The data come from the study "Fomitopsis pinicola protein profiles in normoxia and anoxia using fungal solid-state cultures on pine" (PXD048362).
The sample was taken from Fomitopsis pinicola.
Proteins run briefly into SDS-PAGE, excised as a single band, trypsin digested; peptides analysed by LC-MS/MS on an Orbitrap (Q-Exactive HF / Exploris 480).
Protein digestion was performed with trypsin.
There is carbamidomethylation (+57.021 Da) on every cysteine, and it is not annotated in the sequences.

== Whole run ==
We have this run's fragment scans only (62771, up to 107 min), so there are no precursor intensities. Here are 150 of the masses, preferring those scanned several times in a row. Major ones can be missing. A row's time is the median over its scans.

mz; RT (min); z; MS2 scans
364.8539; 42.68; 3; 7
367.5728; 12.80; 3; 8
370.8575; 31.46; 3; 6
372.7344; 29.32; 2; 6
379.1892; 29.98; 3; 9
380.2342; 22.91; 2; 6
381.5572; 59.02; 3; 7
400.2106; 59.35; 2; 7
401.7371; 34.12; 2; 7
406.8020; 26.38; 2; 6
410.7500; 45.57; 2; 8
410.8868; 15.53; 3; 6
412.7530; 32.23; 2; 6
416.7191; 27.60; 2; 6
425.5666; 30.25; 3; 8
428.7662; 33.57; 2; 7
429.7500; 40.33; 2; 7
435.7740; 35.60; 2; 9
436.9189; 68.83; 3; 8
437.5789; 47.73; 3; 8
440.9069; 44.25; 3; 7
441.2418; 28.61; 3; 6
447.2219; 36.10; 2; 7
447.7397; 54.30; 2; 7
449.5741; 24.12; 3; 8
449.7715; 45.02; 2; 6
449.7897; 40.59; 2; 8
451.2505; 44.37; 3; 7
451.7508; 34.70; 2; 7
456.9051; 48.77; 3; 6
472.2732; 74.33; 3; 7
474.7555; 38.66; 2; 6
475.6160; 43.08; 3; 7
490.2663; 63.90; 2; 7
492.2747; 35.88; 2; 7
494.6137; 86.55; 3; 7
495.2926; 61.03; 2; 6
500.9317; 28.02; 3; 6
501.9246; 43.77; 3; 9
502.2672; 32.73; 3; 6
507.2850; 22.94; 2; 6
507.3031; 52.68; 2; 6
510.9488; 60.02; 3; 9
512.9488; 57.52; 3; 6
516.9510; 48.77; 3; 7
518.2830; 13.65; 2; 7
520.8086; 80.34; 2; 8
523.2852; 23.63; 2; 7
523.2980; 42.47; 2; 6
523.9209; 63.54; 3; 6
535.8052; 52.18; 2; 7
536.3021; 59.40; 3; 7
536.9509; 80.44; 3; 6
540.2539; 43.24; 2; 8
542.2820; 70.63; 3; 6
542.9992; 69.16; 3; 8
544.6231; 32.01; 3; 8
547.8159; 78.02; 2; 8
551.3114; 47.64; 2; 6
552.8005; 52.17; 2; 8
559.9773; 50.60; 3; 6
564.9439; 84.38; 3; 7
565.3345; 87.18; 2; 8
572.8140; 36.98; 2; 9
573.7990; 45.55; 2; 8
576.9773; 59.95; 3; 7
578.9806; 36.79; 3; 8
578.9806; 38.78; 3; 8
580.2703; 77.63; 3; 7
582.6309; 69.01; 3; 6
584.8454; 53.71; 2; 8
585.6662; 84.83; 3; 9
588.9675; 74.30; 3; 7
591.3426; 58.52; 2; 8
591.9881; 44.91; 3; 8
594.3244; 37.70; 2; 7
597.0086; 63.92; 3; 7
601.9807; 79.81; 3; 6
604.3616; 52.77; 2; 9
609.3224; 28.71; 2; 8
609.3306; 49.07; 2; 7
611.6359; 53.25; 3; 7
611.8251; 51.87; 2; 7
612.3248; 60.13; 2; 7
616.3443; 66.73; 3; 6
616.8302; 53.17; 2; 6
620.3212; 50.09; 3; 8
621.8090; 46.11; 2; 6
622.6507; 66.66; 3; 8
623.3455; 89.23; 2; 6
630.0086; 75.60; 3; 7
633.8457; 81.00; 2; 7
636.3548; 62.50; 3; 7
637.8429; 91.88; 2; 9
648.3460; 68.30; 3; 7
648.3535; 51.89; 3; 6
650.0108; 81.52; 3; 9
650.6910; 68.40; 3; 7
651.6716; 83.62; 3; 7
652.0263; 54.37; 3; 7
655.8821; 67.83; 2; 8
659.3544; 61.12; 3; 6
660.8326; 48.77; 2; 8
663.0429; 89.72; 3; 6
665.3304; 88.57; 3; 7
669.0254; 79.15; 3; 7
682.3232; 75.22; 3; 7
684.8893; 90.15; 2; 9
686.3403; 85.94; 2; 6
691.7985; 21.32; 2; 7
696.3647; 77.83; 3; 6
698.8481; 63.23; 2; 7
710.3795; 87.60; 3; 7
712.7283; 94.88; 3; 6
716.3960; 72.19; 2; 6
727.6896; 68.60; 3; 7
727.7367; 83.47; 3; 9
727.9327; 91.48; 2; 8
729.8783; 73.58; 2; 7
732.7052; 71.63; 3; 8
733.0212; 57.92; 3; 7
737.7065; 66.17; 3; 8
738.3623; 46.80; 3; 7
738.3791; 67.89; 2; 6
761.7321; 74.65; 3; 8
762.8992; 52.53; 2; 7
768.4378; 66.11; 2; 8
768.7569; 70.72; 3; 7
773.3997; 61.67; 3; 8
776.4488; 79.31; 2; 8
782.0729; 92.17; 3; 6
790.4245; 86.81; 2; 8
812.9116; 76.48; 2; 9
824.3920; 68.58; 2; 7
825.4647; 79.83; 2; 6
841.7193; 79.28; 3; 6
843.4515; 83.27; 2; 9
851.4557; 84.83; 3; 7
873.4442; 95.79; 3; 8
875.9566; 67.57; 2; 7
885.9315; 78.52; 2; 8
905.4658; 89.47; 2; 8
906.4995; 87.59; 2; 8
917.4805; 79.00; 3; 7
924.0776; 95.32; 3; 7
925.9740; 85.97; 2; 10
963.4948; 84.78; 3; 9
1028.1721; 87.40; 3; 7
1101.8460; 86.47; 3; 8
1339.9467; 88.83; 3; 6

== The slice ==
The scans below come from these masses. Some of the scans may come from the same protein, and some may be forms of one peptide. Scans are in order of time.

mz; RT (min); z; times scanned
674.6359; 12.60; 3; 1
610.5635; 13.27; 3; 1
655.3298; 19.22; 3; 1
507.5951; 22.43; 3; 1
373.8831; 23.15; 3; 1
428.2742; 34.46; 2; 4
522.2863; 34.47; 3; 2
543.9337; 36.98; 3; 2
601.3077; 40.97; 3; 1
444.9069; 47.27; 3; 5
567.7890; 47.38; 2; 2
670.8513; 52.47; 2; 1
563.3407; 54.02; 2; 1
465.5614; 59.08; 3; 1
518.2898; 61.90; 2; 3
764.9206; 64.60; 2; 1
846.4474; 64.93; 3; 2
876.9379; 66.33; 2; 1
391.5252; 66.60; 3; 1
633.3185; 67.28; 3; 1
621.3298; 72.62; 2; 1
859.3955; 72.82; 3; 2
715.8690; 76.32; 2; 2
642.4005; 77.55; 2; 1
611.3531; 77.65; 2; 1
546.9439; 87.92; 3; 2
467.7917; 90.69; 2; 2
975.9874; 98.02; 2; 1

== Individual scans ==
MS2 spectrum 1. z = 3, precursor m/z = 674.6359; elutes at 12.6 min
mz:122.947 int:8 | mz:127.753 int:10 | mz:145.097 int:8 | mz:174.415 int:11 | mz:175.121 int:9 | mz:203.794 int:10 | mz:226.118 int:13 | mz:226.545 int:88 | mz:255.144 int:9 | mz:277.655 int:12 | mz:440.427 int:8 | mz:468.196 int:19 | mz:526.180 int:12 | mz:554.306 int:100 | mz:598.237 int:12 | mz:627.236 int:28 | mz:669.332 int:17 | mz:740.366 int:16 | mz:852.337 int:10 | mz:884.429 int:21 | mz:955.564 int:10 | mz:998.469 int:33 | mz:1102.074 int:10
What it could be:
1. SDHGETPQTANGSADPNAPR | good
From: Branchpoint-bridging protein (FOMPIDRAFT_1048807, S8E8N7, Fomitopsis schrenkii)
Fragment assignments:
175.121  y1 +R
554.306  y5
277.655  y5^2+
669.332  y6 +D
740.366  y7 +A
884.429  y9 +GS
998.469  y10 +N
526.180  b5
627.236  b6 +T
852.337  b8 +PQ
255.144  y2-NH3
468.196  b9-H2O^2+
226.118  internal PQ

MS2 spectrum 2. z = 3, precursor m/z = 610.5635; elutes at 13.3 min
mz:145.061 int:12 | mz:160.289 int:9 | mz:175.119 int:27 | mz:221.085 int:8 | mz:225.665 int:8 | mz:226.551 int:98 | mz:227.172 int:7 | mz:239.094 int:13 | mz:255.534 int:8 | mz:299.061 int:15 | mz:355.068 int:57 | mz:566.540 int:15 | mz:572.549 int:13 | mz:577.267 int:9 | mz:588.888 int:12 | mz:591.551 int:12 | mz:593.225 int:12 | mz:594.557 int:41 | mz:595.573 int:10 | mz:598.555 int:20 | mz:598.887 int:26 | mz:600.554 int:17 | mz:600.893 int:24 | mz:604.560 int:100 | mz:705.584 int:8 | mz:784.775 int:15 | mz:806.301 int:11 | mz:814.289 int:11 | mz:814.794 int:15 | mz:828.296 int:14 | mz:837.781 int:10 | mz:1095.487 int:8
What it could be: none found

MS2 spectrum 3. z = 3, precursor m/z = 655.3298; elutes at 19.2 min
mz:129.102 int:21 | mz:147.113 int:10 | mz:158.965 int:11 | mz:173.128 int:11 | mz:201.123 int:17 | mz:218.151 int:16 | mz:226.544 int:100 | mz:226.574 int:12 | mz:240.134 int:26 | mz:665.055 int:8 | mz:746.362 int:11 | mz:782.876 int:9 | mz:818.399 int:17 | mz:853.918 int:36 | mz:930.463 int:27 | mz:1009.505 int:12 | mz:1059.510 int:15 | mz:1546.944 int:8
What it could be:
1. GTVAAETFKEPSQREDAK | good
From: FAD-binding PCMH-type domain-containing protein (FOMPIDRAFT_90942, S8FYJ2, Fomitopsis schrenkii)
Fragment assignments:
147.113  y1 +K
218.151  y2 +A
930.463  y8
1059.510  y9 +E
782.876  y13^2+
818.399  y14^2+ +A
853.918  y15^2+ +A
129.102  y1-H2O
201.123  y2-NH3
240.134  b3-H2O

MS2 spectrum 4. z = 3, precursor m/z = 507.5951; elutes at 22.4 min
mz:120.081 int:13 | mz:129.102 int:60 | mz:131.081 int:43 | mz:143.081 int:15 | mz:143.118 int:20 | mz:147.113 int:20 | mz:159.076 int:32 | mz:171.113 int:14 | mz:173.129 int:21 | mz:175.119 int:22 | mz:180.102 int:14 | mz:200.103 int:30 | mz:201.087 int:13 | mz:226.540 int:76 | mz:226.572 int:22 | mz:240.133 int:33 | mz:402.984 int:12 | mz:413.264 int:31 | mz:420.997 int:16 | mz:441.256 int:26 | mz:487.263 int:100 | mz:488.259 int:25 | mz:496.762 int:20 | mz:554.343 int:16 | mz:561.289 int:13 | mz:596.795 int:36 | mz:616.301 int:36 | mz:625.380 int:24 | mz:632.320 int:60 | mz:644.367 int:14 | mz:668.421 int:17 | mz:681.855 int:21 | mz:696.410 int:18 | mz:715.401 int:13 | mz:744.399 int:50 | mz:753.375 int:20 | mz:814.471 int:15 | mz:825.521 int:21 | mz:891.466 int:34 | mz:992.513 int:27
Against scan 3, this peptide measures about 443.20 Da lighter. Moved by the same mass, divided by the ion's charge: that scan's y8 to 487.263 (y4 here), y9 to 616.301 (y5 here), y14^2+ to 596.795 (y10^2+ here), y15^2+ to 632.320 (y11^2+ here).
What it could be:
1. GTVAAETFKEPSQR | firm
From: FAD-binding PCMH-type domain-containing protein (FOMPIDRAFT_90942, S8FYJ2, Fomitopsis schrenkii)
Fragment assignments:
175.119  y1 +R
487.263  y4 +PSQ
616.301  y5 +E
744.399  y6 +K
891.466  y7 +F
992.513  y8 +T
496.762  y8^2+
561.289  y9^2+ +E
596.795  y10^2+ +A
632.320  y11^2+ +A
681.855  y12^2+ +V
159.076  b2 +GT
240.133  b3-H2O
131.081  a2
143.081  internal AA
143.118  internal VA-CO
171.113  internal VA
201.087  internal AE
120.081  imm. F
Probably mixed in: RGQVIAAPGSIKPVK/3 at m/z 507.65, with y1 147.113, b4 441.256, b5 554.343, b6 625.380, b7 696.410, y8 825.521

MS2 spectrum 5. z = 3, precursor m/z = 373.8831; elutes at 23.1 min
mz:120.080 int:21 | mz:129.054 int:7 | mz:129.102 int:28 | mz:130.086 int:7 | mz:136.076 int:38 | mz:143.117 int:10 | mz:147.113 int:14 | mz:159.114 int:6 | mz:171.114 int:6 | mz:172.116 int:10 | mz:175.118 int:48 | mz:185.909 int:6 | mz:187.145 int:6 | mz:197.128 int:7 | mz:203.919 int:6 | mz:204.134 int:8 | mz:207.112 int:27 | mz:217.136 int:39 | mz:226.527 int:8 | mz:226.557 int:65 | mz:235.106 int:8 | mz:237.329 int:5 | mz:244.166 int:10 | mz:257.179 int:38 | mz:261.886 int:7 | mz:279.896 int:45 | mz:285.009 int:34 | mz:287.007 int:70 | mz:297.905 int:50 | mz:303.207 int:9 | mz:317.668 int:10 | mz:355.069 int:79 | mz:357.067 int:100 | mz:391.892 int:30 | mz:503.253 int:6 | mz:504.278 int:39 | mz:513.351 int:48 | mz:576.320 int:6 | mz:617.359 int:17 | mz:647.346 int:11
What it could be: none found

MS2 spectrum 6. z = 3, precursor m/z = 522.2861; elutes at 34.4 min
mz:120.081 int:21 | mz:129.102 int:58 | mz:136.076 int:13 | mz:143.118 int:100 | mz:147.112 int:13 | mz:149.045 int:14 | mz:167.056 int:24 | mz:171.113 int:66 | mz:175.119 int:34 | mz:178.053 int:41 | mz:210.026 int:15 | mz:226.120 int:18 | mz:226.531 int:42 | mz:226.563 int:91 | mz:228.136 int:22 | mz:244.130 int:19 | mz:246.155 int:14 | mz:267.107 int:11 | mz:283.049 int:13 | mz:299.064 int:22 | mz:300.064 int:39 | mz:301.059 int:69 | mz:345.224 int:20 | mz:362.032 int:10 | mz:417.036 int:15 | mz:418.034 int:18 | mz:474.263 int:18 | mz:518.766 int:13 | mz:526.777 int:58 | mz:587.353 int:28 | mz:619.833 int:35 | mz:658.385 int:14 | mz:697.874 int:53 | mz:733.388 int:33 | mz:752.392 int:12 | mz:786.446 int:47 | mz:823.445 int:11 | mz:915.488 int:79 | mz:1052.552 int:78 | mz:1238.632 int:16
What it could be:
1. VAGVSVHQ(deam)QAIEVAR | firm
From: Peptidase A1 domain-containing protein (FOMPIDRAFT_1145956, S8E851, Fomitopsis schrenkii)
Fragment assignments:
175.119  y1 +R
246.155  y2 +A
345.224  y3 +V
474.263  y4 +E
587.353  y5 +I
658.385  y6 +A
786.446  y7 +Q
915.488  y8 +Q(deam)
1052.552  y9 +H
526.777  y9^2+
1238.632  y11 +SV
619.833  y11^2+
697.874  y13^2+ +GV
733.388  y14^2+ +A
171.113  b2 +VA
228.136  b3 +G
143.118  a2
226.120  internal GVS-H2O
244.130  internal GVS
267.107  internal HQ(deam)

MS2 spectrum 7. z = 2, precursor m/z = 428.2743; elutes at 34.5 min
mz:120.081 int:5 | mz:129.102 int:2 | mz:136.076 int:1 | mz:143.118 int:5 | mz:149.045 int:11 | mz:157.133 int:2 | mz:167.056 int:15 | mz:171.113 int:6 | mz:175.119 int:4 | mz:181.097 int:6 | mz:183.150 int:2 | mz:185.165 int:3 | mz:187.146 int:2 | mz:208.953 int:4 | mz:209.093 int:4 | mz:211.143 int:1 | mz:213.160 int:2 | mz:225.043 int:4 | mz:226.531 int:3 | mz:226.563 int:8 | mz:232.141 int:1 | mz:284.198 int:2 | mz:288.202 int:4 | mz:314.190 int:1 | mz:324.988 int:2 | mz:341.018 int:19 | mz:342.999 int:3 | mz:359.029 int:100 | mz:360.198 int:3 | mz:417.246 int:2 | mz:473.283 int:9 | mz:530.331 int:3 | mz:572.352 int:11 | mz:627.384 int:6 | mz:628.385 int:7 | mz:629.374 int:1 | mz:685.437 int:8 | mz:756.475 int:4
What it could be:
1. VAIVLQGR | firm
From: FAD-binding PCMH-type domain-containing protein (FOMPIDRAFT_90942, S8FYJ2, Fomitopsis schrenkii)
Fragment assignments:
175.119  y1 +R
232.141  y2 +G
360.198  y3 +Q
473.283  y4 +L
572.352  y5 +V
685.437  y6 +I
756.475  y7 +A
171.113  b2 +VA
284.198  b3 +I
143.118  a2

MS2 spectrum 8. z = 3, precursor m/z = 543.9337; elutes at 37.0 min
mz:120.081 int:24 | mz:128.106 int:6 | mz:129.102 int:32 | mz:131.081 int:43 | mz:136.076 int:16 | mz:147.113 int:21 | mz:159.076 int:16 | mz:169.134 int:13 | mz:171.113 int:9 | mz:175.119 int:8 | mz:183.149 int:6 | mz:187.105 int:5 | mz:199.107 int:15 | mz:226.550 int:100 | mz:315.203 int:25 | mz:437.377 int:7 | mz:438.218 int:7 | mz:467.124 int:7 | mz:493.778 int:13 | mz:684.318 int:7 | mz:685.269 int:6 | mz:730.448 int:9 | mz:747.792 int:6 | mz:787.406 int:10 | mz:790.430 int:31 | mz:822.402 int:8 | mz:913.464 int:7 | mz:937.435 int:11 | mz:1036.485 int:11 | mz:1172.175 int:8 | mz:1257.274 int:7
What it could be:
1. SANLAHVDGSFTDPAK | good
From: Phosphoribosylaminoimidazole carboxylase (FOMPIDRAFT_150158, S8F0B1, Fomitopsis schrenkii)
Fragment assignments:
147.113  y1 +K
315.203  y3 +PA
822.402  y8
937.435  y9 +D
1036.485  y10 +V
159.076  b2 +SA
129.102  y1-H2O
131.081  a2
120.081  imm. F

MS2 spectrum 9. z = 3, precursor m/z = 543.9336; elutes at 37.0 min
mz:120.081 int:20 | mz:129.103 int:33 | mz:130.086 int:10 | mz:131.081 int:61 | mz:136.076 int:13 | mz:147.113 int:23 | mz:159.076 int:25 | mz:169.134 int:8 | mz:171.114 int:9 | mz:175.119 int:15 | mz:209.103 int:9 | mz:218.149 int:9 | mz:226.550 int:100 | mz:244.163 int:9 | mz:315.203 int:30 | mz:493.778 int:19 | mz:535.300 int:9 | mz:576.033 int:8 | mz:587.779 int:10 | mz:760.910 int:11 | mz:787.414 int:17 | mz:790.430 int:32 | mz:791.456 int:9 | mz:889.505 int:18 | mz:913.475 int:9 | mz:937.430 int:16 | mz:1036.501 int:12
The same precursor as scan 8 and at about the same time. Recurring here: that scan's b2, y1, y3, y9 and y10.
What it could be:
1. SANLAHVDGSFTDPAK | good
From: Phosphoribosylaminoimidazole carboxylase (FOMPIDRAFT_150158, S8F0B1, Fomitopsis schrenkii)
Fragment assignments:
147.113  y1 +K
218.149  y2 +A
315.203  y3 +P
937.430  y9
1036.501  y10 +V
159.076  b2 +SA
129.103  y1-H2O
130.086  y1-NH3
131.081  a2
120.081  imm. F

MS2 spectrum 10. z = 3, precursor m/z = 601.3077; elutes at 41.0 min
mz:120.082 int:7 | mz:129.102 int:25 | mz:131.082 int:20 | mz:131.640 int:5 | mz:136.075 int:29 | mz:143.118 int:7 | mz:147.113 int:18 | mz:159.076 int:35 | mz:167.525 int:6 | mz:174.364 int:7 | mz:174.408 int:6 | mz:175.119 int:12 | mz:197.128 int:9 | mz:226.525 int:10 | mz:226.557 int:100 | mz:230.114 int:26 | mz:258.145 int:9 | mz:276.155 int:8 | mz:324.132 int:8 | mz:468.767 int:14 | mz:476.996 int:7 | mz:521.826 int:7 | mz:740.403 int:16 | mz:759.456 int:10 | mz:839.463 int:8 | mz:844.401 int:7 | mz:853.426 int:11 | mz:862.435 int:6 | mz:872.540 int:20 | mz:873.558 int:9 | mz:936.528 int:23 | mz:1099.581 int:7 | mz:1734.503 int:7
What it could be:
1. SATGEVASYPVVETVHR | good
From: Phosphoribosylaminoimidazole carboxylase (FOMPIDRAFT_150158, S8F0B1, Fomitopsis schrenkii)
Fragment assignments:
175.119  y1 +R
740.403  y6
839.463  y7 +V
936.528  y8 +P
468.767  y8^2+
1099.581  y9 +Y
159.076  b2 +SA
131.082  a2
230.114  internal ATG
258.145  internal VAS
136.075  imm. Y

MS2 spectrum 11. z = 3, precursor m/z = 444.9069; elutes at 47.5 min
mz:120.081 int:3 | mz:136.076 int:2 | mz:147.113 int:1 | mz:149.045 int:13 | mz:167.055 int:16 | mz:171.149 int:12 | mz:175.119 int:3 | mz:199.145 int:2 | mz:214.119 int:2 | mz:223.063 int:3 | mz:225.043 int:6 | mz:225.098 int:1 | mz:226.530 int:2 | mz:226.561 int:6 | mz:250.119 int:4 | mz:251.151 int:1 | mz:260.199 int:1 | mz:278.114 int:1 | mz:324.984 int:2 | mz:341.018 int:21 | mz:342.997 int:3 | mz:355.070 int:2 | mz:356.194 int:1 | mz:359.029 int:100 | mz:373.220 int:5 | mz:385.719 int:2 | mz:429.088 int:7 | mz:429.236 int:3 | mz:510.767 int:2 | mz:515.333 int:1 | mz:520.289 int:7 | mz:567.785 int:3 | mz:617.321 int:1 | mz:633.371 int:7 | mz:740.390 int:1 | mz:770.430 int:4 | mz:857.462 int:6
What it could be:
1. VVNYSHLFPTR | firm
From: FAD-binding PCMH-type domain-containing protein (FOMPIDRAFT_90942, S8FYJ2, Fomitopsis schrenkii)
Fragment assignments:
175.119  y1 +R
373.220  y3 +PT
520.289  y4 +F
633.371  y5 +L
770.430  y6 +H
385.719  y6^2+
857.462  y7 +S
429.236  y7^2+
510.767  y8^2+ +Y
567.785  y9^2+ +N
617.321  y10^2+ +V
199.145  b2 +VV
356.194  y3-NH3
171.149  a2
120.081  imm. F
136.076  imm. Y

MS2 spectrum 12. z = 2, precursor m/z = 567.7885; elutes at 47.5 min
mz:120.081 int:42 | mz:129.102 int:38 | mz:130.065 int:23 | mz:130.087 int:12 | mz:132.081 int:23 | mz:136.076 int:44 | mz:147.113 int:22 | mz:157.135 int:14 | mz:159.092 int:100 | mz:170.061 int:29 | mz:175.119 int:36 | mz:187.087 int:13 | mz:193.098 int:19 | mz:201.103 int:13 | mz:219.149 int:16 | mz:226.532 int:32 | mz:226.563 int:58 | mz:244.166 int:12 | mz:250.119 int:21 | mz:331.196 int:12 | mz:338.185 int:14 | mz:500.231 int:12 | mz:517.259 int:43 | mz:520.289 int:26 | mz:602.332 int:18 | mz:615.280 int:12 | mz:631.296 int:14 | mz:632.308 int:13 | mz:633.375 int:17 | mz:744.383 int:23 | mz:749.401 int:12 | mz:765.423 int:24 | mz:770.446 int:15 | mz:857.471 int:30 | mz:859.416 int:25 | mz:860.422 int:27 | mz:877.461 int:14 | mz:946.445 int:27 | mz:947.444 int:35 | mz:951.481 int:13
Relative to scan 11, this peptide measures about 198.14 Da lighter. The peaks in common include scan 11's y1, y4, y5, y6 and y7.
What it could be:
1. NYSHLFPTR | firm
From: FAD-binding PCMH-type domain-containing protein (FOMPIDRAFT_90942, S8FYJ2, Fomitopsis schrenkii)
Fragment assignments:
175.119  y1 +R
520.289  y4 +FPT
633.375  y5 +L
770.446  y6 +H
857.471  y7 +S
615.280  b5
859.416  b7 +FP
250.119  a2
338.185  internal SHL
120.081  imm. F
136.076  imm. Y
860.422  b7 isotope

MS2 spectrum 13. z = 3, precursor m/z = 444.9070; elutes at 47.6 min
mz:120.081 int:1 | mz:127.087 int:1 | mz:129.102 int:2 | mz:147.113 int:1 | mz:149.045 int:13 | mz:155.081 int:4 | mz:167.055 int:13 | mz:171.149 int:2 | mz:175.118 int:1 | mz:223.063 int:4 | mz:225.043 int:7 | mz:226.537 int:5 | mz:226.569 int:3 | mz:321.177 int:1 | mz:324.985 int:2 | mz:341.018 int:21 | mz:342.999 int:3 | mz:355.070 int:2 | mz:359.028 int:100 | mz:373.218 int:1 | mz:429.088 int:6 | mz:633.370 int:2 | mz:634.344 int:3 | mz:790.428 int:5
The same precursor as scan 11 and at about the same time. The peaks in common include scan 11's y1, y3 and y5.
What it could be:
1. VVNYSHLFPTR | good
From: FAD-binding PCMH-type domain-containing protein (FOMPIDRAFT_90942, S8FYJ2, Fomitopsis schrenkii)
Fragment assignments:
175.118  y1 +R
373.218  y3 +PT
633.370  y5 +LF
171.149  a2
120.081  imm. F

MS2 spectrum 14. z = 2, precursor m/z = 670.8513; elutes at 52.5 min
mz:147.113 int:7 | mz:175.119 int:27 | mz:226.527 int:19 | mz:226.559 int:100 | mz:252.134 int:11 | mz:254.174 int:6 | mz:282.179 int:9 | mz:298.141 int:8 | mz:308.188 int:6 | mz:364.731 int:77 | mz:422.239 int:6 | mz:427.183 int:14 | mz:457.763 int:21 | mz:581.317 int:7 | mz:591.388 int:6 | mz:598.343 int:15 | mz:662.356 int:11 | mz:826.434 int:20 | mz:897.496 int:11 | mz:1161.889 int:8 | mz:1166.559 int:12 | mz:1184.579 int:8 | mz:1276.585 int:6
What it could be: not identified

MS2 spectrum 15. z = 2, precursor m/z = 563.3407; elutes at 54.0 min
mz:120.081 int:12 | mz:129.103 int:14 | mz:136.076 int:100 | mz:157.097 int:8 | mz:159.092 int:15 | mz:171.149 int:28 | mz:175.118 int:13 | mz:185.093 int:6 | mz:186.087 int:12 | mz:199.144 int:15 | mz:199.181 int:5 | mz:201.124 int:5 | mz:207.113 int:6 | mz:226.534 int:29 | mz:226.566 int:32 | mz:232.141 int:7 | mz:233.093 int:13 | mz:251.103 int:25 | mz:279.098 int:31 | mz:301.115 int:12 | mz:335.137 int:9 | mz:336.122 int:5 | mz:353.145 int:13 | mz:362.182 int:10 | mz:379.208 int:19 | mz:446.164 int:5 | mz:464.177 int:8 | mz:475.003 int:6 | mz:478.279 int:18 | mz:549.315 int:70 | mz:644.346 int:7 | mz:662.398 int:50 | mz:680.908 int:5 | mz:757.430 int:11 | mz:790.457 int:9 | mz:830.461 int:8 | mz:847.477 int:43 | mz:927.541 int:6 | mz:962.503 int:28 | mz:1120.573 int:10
What it could be:
1. VVGILGGGQLGR | good
From: Phosphoribosylaminoimidazole carboxylase (FOMPIDRAFT_150158, S8F0B1, Fomitopsis schrenkii)
Fragment assignments:
175.118  y1 +R
232.141  y2 +G
644.346  y7
757.430  y8 +L
927.541  y10 +GI
199.144  b2 +VV
171.149  a2
Probably mixed in: YDGQIAVFGR/2 at m/z 563.29, with b2 279.098, y3 379.208, b4 464.177, y4 478.279, y5 549.315, y6 662.398, y7 790.457, y8 847.477, y9 962.503

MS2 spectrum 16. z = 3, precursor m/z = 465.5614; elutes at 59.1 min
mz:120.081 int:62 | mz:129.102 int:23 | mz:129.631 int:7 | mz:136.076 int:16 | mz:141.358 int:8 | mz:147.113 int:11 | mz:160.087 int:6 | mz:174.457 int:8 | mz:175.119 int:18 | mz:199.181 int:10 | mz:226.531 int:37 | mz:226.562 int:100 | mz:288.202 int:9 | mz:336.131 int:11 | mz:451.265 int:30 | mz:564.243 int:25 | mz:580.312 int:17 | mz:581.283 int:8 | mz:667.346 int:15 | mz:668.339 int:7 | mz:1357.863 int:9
What it could be:
1. QSHLDFSEYLR | firm
From: Uncharacterized protein (FOMPIDRAFT_1157356, S8G1V2, Fomitopsis schrenkii)
Fragment assignments:
175.119  y1 +R
288.202  y2 +L
451.265  y3 +Y
580.312  y4 +E
667.346  y5 +S
581.283  y9-H2O^2+
336.131  b3-NH3
564.243  b5-NH3
120.081  imm. F
136.076  imm. Y

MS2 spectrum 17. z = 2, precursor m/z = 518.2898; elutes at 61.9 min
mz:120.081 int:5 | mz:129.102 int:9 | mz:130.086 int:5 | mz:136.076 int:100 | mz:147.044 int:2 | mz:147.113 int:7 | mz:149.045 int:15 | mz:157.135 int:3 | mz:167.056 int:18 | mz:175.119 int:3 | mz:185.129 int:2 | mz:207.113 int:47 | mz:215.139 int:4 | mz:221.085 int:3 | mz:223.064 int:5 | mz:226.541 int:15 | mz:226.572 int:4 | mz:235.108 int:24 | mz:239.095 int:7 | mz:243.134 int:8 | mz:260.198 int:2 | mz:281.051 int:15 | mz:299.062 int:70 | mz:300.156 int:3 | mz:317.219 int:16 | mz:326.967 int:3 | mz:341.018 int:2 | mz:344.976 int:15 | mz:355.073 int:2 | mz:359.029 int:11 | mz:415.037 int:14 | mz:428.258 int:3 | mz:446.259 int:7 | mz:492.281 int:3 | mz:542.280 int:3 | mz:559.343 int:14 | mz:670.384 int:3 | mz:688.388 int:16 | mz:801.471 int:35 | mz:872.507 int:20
What it could be:
1. YALELEGLK | firm
From: FAD-binding PCMH-type domain-containing protein (FOMPIDRAFT_90942, S8FYJ2, Fomitopsis schrenkii)
Fragment assignments:
147.113  y1 +K
260.198  y2 +L
317.219  y3 +G
446.259  y4 +E
559.343  y5 +L
688.388  y6 +E
801.471  y7 +L
872.507  y8 +A
235.108  b2 +YA
129.102  y1-H2O
130.086  y1-NH3
670.384  y6-H2O
207.113  a2
157.135  internal AL-CO
185.129  internal AL
215.139  internal LE-CO
243.134  internal LE
300.156  internal LEG
136.076  imm. Y

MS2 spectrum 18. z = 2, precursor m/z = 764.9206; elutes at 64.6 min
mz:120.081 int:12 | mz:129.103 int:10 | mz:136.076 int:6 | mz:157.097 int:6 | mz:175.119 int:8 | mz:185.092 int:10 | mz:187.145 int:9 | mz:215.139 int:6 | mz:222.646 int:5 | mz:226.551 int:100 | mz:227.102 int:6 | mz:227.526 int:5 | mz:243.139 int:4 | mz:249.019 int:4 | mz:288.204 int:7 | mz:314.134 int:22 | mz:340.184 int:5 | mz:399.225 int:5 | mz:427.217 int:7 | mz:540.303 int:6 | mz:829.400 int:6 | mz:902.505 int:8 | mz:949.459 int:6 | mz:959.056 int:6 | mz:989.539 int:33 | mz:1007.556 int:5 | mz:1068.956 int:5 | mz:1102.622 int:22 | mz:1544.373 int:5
What it could be:
1. SPELLSTGNLGTIAR | good
From: DNA polymerase V (FOMPIDRAFT_1110649, S8ETT1, Fomitopsis schrenkii)
Fragment assignments:
175.119  y1 +R
902.505  y9
989.539  y10 +S
1102.622  y11 +L
185.092  b2 +SP
314.134  b3 +E
427.217  b4 +L
540.303  b5 +L
157.097  a2
399.225  a4
340.184  internal PEL

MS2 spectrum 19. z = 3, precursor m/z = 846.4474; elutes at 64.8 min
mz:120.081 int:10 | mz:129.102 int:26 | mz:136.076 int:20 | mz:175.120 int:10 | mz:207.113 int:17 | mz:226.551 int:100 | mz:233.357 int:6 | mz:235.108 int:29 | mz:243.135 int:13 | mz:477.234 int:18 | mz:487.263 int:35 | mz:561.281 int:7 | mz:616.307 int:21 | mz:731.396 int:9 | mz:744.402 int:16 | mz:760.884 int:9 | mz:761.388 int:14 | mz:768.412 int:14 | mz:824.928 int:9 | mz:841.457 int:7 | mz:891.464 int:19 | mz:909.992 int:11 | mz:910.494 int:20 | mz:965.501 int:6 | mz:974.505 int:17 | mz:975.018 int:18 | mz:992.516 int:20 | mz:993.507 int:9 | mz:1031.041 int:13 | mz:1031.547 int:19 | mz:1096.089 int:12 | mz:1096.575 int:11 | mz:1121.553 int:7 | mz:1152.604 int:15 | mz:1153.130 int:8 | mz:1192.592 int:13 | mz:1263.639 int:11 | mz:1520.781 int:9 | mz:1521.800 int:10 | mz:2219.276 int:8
Relative to scan 4, the neutral mass is about 1016.56 Da heavier. The peaks in common include that scan's y1, y4, y5, y6, y7, y8 and y9^2+.
What it could be:
1. YALELEGLKGTVAAETFKEPSQR | firm
From: FAD-binding PCMH-type domain-containing protein (FOMPIDRAFT_90942, S8FYJ2, Fomitopsis schrenkii)
Fragment assignments:
175.120  y1 +R
487.263  y4 +PSQ
616.307  y5 +E
744.402  y6 +K
891.464  y7 +F
992.516  y8 +T
1121.553  y9 +E
561.281  y9^2+
1192.592  y10 +A
1263.639  y11 +A
1520.781  y14 +GTV
760.884  y14^2+
824.928  y15^2+ +K
909.992  y17^2+ +GL
974.505  y18^2+ +E
1031.041  y19^2+ +L
768.412  y21^3+ +LE
235.108  b2 +YA
477.234  b4 +LE
965.501  y18-H2O^2+
207.113  a2
243.135  internal LE
120.081  imm. F
136.076  imm. Y
761.388  y14^2+ isotope
910.494  y17^2+ isotope
1031.547  y19^2+ isotope

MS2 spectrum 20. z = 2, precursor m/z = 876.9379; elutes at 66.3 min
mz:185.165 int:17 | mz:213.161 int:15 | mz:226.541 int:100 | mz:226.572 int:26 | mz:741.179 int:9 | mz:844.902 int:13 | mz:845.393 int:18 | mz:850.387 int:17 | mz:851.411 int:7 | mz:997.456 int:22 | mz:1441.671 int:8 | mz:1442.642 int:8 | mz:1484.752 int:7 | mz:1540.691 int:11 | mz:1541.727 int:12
What it could be:
1. IVVDESLFSSTSSPER | good
From: DNA polymerase V (FOMPIDRAFT_1110649, S8ETT1, Fomitopsis schrenkii)
Fragment assignments:
850.387  y8
997.456  y9 +F
1441.671  y13
1540.691  y14 +V
213.161  b2 +IV
185.165  a2

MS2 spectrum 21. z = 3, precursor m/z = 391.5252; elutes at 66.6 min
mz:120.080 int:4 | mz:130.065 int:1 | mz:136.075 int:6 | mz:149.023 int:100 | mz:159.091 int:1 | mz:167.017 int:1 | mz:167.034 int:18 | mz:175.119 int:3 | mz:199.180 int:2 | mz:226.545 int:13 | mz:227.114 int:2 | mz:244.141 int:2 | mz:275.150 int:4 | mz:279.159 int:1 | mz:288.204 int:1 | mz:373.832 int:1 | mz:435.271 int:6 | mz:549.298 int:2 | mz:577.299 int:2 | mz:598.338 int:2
What it could be: unidentified

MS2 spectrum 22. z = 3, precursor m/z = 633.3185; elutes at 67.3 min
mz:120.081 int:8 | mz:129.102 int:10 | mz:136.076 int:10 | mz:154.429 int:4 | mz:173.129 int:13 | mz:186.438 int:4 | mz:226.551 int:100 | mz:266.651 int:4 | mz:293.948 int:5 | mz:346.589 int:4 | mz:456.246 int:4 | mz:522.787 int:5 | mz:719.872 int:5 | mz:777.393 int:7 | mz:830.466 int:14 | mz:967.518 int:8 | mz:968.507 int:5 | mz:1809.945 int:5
What it could be:
1. GSSLDGVDSLHSIVQMPR | tentative
From: Phosphoribosylaminoimidazole carboxylase (FOMPIDRAFT_150158, S8F0B1, Fomitopsis schrenkii), if the peptide is right
Fragment assignments:
830.466  y7
967.518  y8 +H
719.872  y13^2+
777.393  y14^2+ +D

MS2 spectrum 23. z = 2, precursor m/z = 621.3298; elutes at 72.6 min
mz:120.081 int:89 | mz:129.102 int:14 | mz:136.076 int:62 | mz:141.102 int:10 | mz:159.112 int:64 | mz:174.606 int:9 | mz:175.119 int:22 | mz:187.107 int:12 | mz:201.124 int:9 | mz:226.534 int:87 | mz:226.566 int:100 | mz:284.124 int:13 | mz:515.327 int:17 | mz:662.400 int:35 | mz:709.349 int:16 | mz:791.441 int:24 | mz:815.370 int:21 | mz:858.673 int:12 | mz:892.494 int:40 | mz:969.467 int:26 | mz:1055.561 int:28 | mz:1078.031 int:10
What it could be:
1. SVYTEFGLIGR | firm
From: Fungal-type protein kinase domain-containing protein (FOMPIDRAFT_1060536, S8E6D9, Fomitopsis schrenkii)
Fragment assignments:
175.119  y1 +R
515.327  y5
662.400  y6 +F
791.441  y7 +E
892.494  y8 +T
1055.561  y9 +Y
187.107  b2 +SV
159.112  a2
120.081  imm. F
136.076  imm. Y

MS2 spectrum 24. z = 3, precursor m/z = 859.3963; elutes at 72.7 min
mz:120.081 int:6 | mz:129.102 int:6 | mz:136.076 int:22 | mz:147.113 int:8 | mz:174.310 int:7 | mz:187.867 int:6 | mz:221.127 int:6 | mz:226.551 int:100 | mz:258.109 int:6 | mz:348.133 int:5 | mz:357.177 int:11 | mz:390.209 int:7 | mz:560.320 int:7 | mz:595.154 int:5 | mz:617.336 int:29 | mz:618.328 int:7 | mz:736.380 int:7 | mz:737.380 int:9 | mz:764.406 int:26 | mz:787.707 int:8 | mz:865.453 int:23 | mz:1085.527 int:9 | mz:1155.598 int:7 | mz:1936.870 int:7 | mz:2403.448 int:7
What it could be:
1. LNEIDFHYSDAGEGYTFGGIQSR | good
From: Peptidase A1 domain-containing protein (FOMPIDRAFT_1145956, S8E851, Fomitopsis schrenkii)
Fragment assignments:
390.209  y3 +QSR
560.320  y5 +GI
617.336  y6 +G
764.406  y7 +F
865.453  y8 +T
1085.527  y10 +GY
357.177  b3 +LNE
258.109  internal AGE
120.081  imm. F
136.076  imm. Y

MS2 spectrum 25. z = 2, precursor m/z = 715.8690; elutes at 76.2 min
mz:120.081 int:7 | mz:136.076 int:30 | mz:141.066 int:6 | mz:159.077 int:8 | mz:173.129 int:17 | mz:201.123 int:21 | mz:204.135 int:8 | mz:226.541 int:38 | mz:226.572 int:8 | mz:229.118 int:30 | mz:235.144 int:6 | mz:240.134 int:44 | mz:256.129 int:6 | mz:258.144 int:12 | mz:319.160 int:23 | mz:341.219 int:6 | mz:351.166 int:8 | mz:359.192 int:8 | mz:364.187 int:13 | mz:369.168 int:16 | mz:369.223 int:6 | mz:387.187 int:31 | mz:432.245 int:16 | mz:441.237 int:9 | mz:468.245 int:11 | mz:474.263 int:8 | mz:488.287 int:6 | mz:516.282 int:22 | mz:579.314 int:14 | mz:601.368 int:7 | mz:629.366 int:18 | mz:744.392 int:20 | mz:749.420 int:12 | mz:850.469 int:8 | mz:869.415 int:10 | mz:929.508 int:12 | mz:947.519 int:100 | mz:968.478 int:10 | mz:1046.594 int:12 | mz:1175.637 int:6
What it could be:
1. SLYVVFDQANFK | good
From: Peptidase A1 domain-containing protein (FOMPIDRAFT_1145956, S8E851, Fomitopsis schrenkii)
Fragment assignments:
869.415  y7
968.478  y8 +V
201.123  b2 +SL
364.187  b3 +Y
173.129  a2
120.081  imm. F
136.076  imm. Y

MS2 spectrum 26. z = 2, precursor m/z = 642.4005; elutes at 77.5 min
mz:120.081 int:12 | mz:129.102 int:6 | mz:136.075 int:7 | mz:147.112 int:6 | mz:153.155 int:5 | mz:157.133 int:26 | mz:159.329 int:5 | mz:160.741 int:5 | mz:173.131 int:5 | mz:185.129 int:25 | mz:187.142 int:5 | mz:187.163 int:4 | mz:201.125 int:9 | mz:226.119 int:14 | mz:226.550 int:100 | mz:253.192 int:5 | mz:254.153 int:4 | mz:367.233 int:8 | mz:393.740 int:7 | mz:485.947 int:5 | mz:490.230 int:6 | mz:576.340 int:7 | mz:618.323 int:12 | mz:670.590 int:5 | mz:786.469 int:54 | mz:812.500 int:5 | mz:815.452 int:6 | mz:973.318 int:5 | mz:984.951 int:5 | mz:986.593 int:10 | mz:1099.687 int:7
What it could be:
1. AILSLPLGSTALK | good
From: Phosphoribosylaminoimidazole carboxylase (FOMPIDRAFT_150158, S8F0B1, Fomitopsis schrenkii)
Fragment assignments:
147.112  y1 +K
576.340  y6
786.469  y8 +PL
393.740  y8^2+
986.593  y10 +SL
1099.687  y11 +L
185.129  b2 +AI
129.102  y1-H2O
367.233  b4-H2O
157.133  a2

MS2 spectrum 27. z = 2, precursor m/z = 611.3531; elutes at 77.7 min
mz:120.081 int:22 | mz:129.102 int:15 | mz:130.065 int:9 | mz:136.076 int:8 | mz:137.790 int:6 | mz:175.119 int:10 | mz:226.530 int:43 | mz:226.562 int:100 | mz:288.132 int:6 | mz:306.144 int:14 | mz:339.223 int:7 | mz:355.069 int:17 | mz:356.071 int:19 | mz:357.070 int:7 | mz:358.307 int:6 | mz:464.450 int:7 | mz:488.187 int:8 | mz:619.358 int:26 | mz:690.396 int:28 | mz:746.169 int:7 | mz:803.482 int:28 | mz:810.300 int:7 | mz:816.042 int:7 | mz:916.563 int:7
What it could be:
1. FGTLLAPYLAR | firm
From: Uncharacterized protein (FOMPIDRAFT_1157356, S8G1V2, Fomitopsis schrenkii)
Fragment assignments:
175.119  y1 +R
619.358  y5
690.396  y6 +A
803.482  y7 +L
916.563  y8 +L
306.144  b3 +FGT
288.132  b3-H2O
120.081  imm. F
136.076  imm. Y

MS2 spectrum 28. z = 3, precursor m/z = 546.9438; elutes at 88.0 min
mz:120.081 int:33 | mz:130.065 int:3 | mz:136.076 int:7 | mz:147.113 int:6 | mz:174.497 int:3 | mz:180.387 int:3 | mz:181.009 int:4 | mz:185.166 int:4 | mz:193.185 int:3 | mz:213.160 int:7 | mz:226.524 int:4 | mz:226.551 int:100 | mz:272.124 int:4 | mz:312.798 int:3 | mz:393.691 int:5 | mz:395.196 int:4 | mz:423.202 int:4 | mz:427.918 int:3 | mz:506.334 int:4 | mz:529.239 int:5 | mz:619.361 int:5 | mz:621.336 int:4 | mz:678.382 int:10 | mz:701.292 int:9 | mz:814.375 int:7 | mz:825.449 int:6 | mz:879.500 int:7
What it could be:
1. GDLHYDIFGDVFLK | good
From: Peptidase A1 domain-containing protein (FOMPIDRAFT_1145956, S8E851, Fomitopsis schrenkii)
Fragment assignments:
147.113  y1 +K
506.334  y4 +VFL
678.382  y6 +GD
825.449  y7 +F
423.202  b4
701.292  b6 +YD
814.375  b7 +I
272.124  internal GDV
529.239  internal DLHY
120.081  imm. F
136.076  imm. Y

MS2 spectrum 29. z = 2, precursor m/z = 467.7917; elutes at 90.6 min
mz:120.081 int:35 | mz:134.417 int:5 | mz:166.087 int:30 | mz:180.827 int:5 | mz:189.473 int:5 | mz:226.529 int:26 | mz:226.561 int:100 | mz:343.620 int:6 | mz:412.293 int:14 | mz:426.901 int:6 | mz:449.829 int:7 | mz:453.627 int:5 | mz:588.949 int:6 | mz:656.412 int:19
What it could be:
1. KAVIPFLF | good
From: 3-oxo-5-alpha-steroid 4-dehydrogenase C-terminal domain-containing protein (DAEQUDRAFT_27641, A0A165SNY1, Daedalea quercina)
Fragment assignments:
166.087  y1 +F
412.293  b4
656.412  b6 +PF
120.081  imm. F

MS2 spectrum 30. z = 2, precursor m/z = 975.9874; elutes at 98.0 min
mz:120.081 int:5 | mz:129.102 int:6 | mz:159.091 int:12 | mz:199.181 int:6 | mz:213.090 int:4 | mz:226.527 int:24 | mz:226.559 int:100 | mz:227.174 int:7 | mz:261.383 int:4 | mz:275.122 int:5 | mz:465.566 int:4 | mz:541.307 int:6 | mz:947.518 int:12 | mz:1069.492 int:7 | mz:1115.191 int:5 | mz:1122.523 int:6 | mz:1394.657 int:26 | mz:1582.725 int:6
What it could be:
1. ILAAGMPDLATDMAEYIR | tentative
From: Phosphoribosylaminoimidazole carboxylase (FOMPIDRAFT_150158, S8F0B1, Fomitopsis schrenkii), if the peptide is right
Fragment assignments:
1069.492  y9
1394.657  y12 +PDL
1582.725  y14 +GM
227.174  b2 +IL
199.181  a2

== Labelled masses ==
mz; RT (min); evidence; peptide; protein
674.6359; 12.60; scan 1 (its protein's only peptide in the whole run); SDHGETPQTANGSADPNAPR; Branchpoint-bridging protein (S8E8N7) (rests on one peptide)
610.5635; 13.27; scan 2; unknown; -
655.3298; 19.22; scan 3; GTVAAETFKEPSQREDAK; FAD-binding PCMH-type domain-containing protein (S8FYJ2)
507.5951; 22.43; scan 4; GTVAAETFKEPSQR; FAD-binding PCMH-type domain-containing protein (S8FYJ2)
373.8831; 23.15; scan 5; unknown; -
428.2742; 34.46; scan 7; VAIVLQGR; FAD-binding PCMH-type domain-containing protein (S8FYJ2)
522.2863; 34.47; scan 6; VAGVSVHQ(deam)QAIEVAR; Peptidase A1 domain-containing protein (S8E851)
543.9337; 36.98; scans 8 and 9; SANLAHVDGSFTDPAK; Phosphoribosylaminoimidazole carboxylase (S8F0B1)
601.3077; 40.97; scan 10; SATGEVASYPVVETVHR; Phosphoribosylaminoimidazole carboxylase (S8F0B1)
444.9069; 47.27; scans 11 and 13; VVNYSHLFPTR; FAD-binding PCMH-type domain-containing protein (S8FYJ2)
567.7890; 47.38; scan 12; NYSHLFPTR; FAD-binding PCMH-type domain-containing protein (S8FYJ2)
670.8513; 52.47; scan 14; unknown; -
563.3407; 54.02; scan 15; VVGILGGGQLGR; Phosphoribosylaminoimidazole carboxylase (S8F0B1)
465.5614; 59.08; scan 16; QSHLDFSEYLR; Uncharacterized protein (S8G1V2)
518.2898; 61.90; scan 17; YALELEGLK; FAD-binding PCMH-type domain-containing protein (S8FYJ2)
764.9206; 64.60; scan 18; SPELLSTGNLGTIAR; DNA polymerase V (S8ETT1)
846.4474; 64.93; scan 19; YALELEGLKGTVAAETFKEPSQR; FAD-binding PCMH-type domain-containing protein (S8FYJ2)
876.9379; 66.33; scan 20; IVVDESLFSSTSSPER; DNA polymerase V (S8ETT1)
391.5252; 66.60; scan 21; unknown; -
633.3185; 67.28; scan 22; GSSLDGVDSLHSIVQMPR (uncertain); Phosphoribosylaminoimidazole carboxylase (S8F0B1), if the peptide is right
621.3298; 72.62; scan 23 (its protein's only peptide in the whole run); SVYTEFGLIGR; Fungal-type protein kinase domain-containing protein (S8E6D9) (rests on one peptide)
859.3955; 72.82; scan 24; LNEIDFHYSDAGEGYTFGGIQSR; Peptidase A1 domain-containing protein (S8E851)
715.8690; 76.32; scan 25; SLYVVFDQANFK; Peptidase A1 domain-containing protein (S8E851)
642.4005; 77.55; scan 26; AILSLPLGSTALK; Phosphoribosylaminoimidazole carboxylase (S8F0B1)
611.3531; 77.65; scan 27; FGTLLAPYLAR; Uncharacterized protein (S8G1V2)
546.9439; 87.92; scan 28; GDLHYDIFGDVFLK; Peptidase A1 domain-containing protein (S8E851)
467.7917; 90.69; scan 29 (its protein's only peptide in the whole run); KAVIPFLF; 3-oxo-5-alpha-steroid 4-dehydrogenase C-terminal domain-containing protein (A0A165SNY1) (rests on one peptide)
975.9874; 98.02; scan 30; ILAAGMPDLATDMAEYIR (uncertain); Phosphoribosylaminoimidazole carboxylase (S8F0B1), if the peptide is right

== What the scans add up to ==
- Scans 3, 4, 7, 11, 12, 13, 17 and 19: 7 peptides of FAD-binding PCMH-type domain-containing protein (FOMPIDRAFT_90942, S8FYJ2, Fomitopsis schrenkii). These scans cover residues 10-17 and 74-111 of its 526 residues.
- Scans 6, 24, 25 and 28: 4 peptides of Peptidase A1 domain-containing protein (FOMPIDRAFT_1145956, S8E851, Fomitopsis schrenkii). These scans cover residues 104-118 and 284-332 of its 340 residues.
- Scans 8, 9, 10, 15 and 26: 4 peptides of Phosphoribosylaminoimidazole carboxylase (FOMPIDRAFT_150158, S8F0B1, Fomitopsis schrenkii). These scans cover residues 4-15, 47-62, 201-217 and 299-311 of its 579 residues. Scans 22 and 30 may belong here too.
- Scans 16 and 27: 2 peptides of Uncharacterized protein (FOMPIDRAFT_1157356, S8G1V2, Fomitopsis schrenkii). These scans cover residues 169-179 and 255-265 of its 324 residues.
- Scans 18 and 20: 2 peptides of DNA polymerase V (FOMPIDRAFT_1110649, S8ETT1, Fomitopsis schrenkii). These scans cover residues 247-261 and 318-333 of its 1188 residues.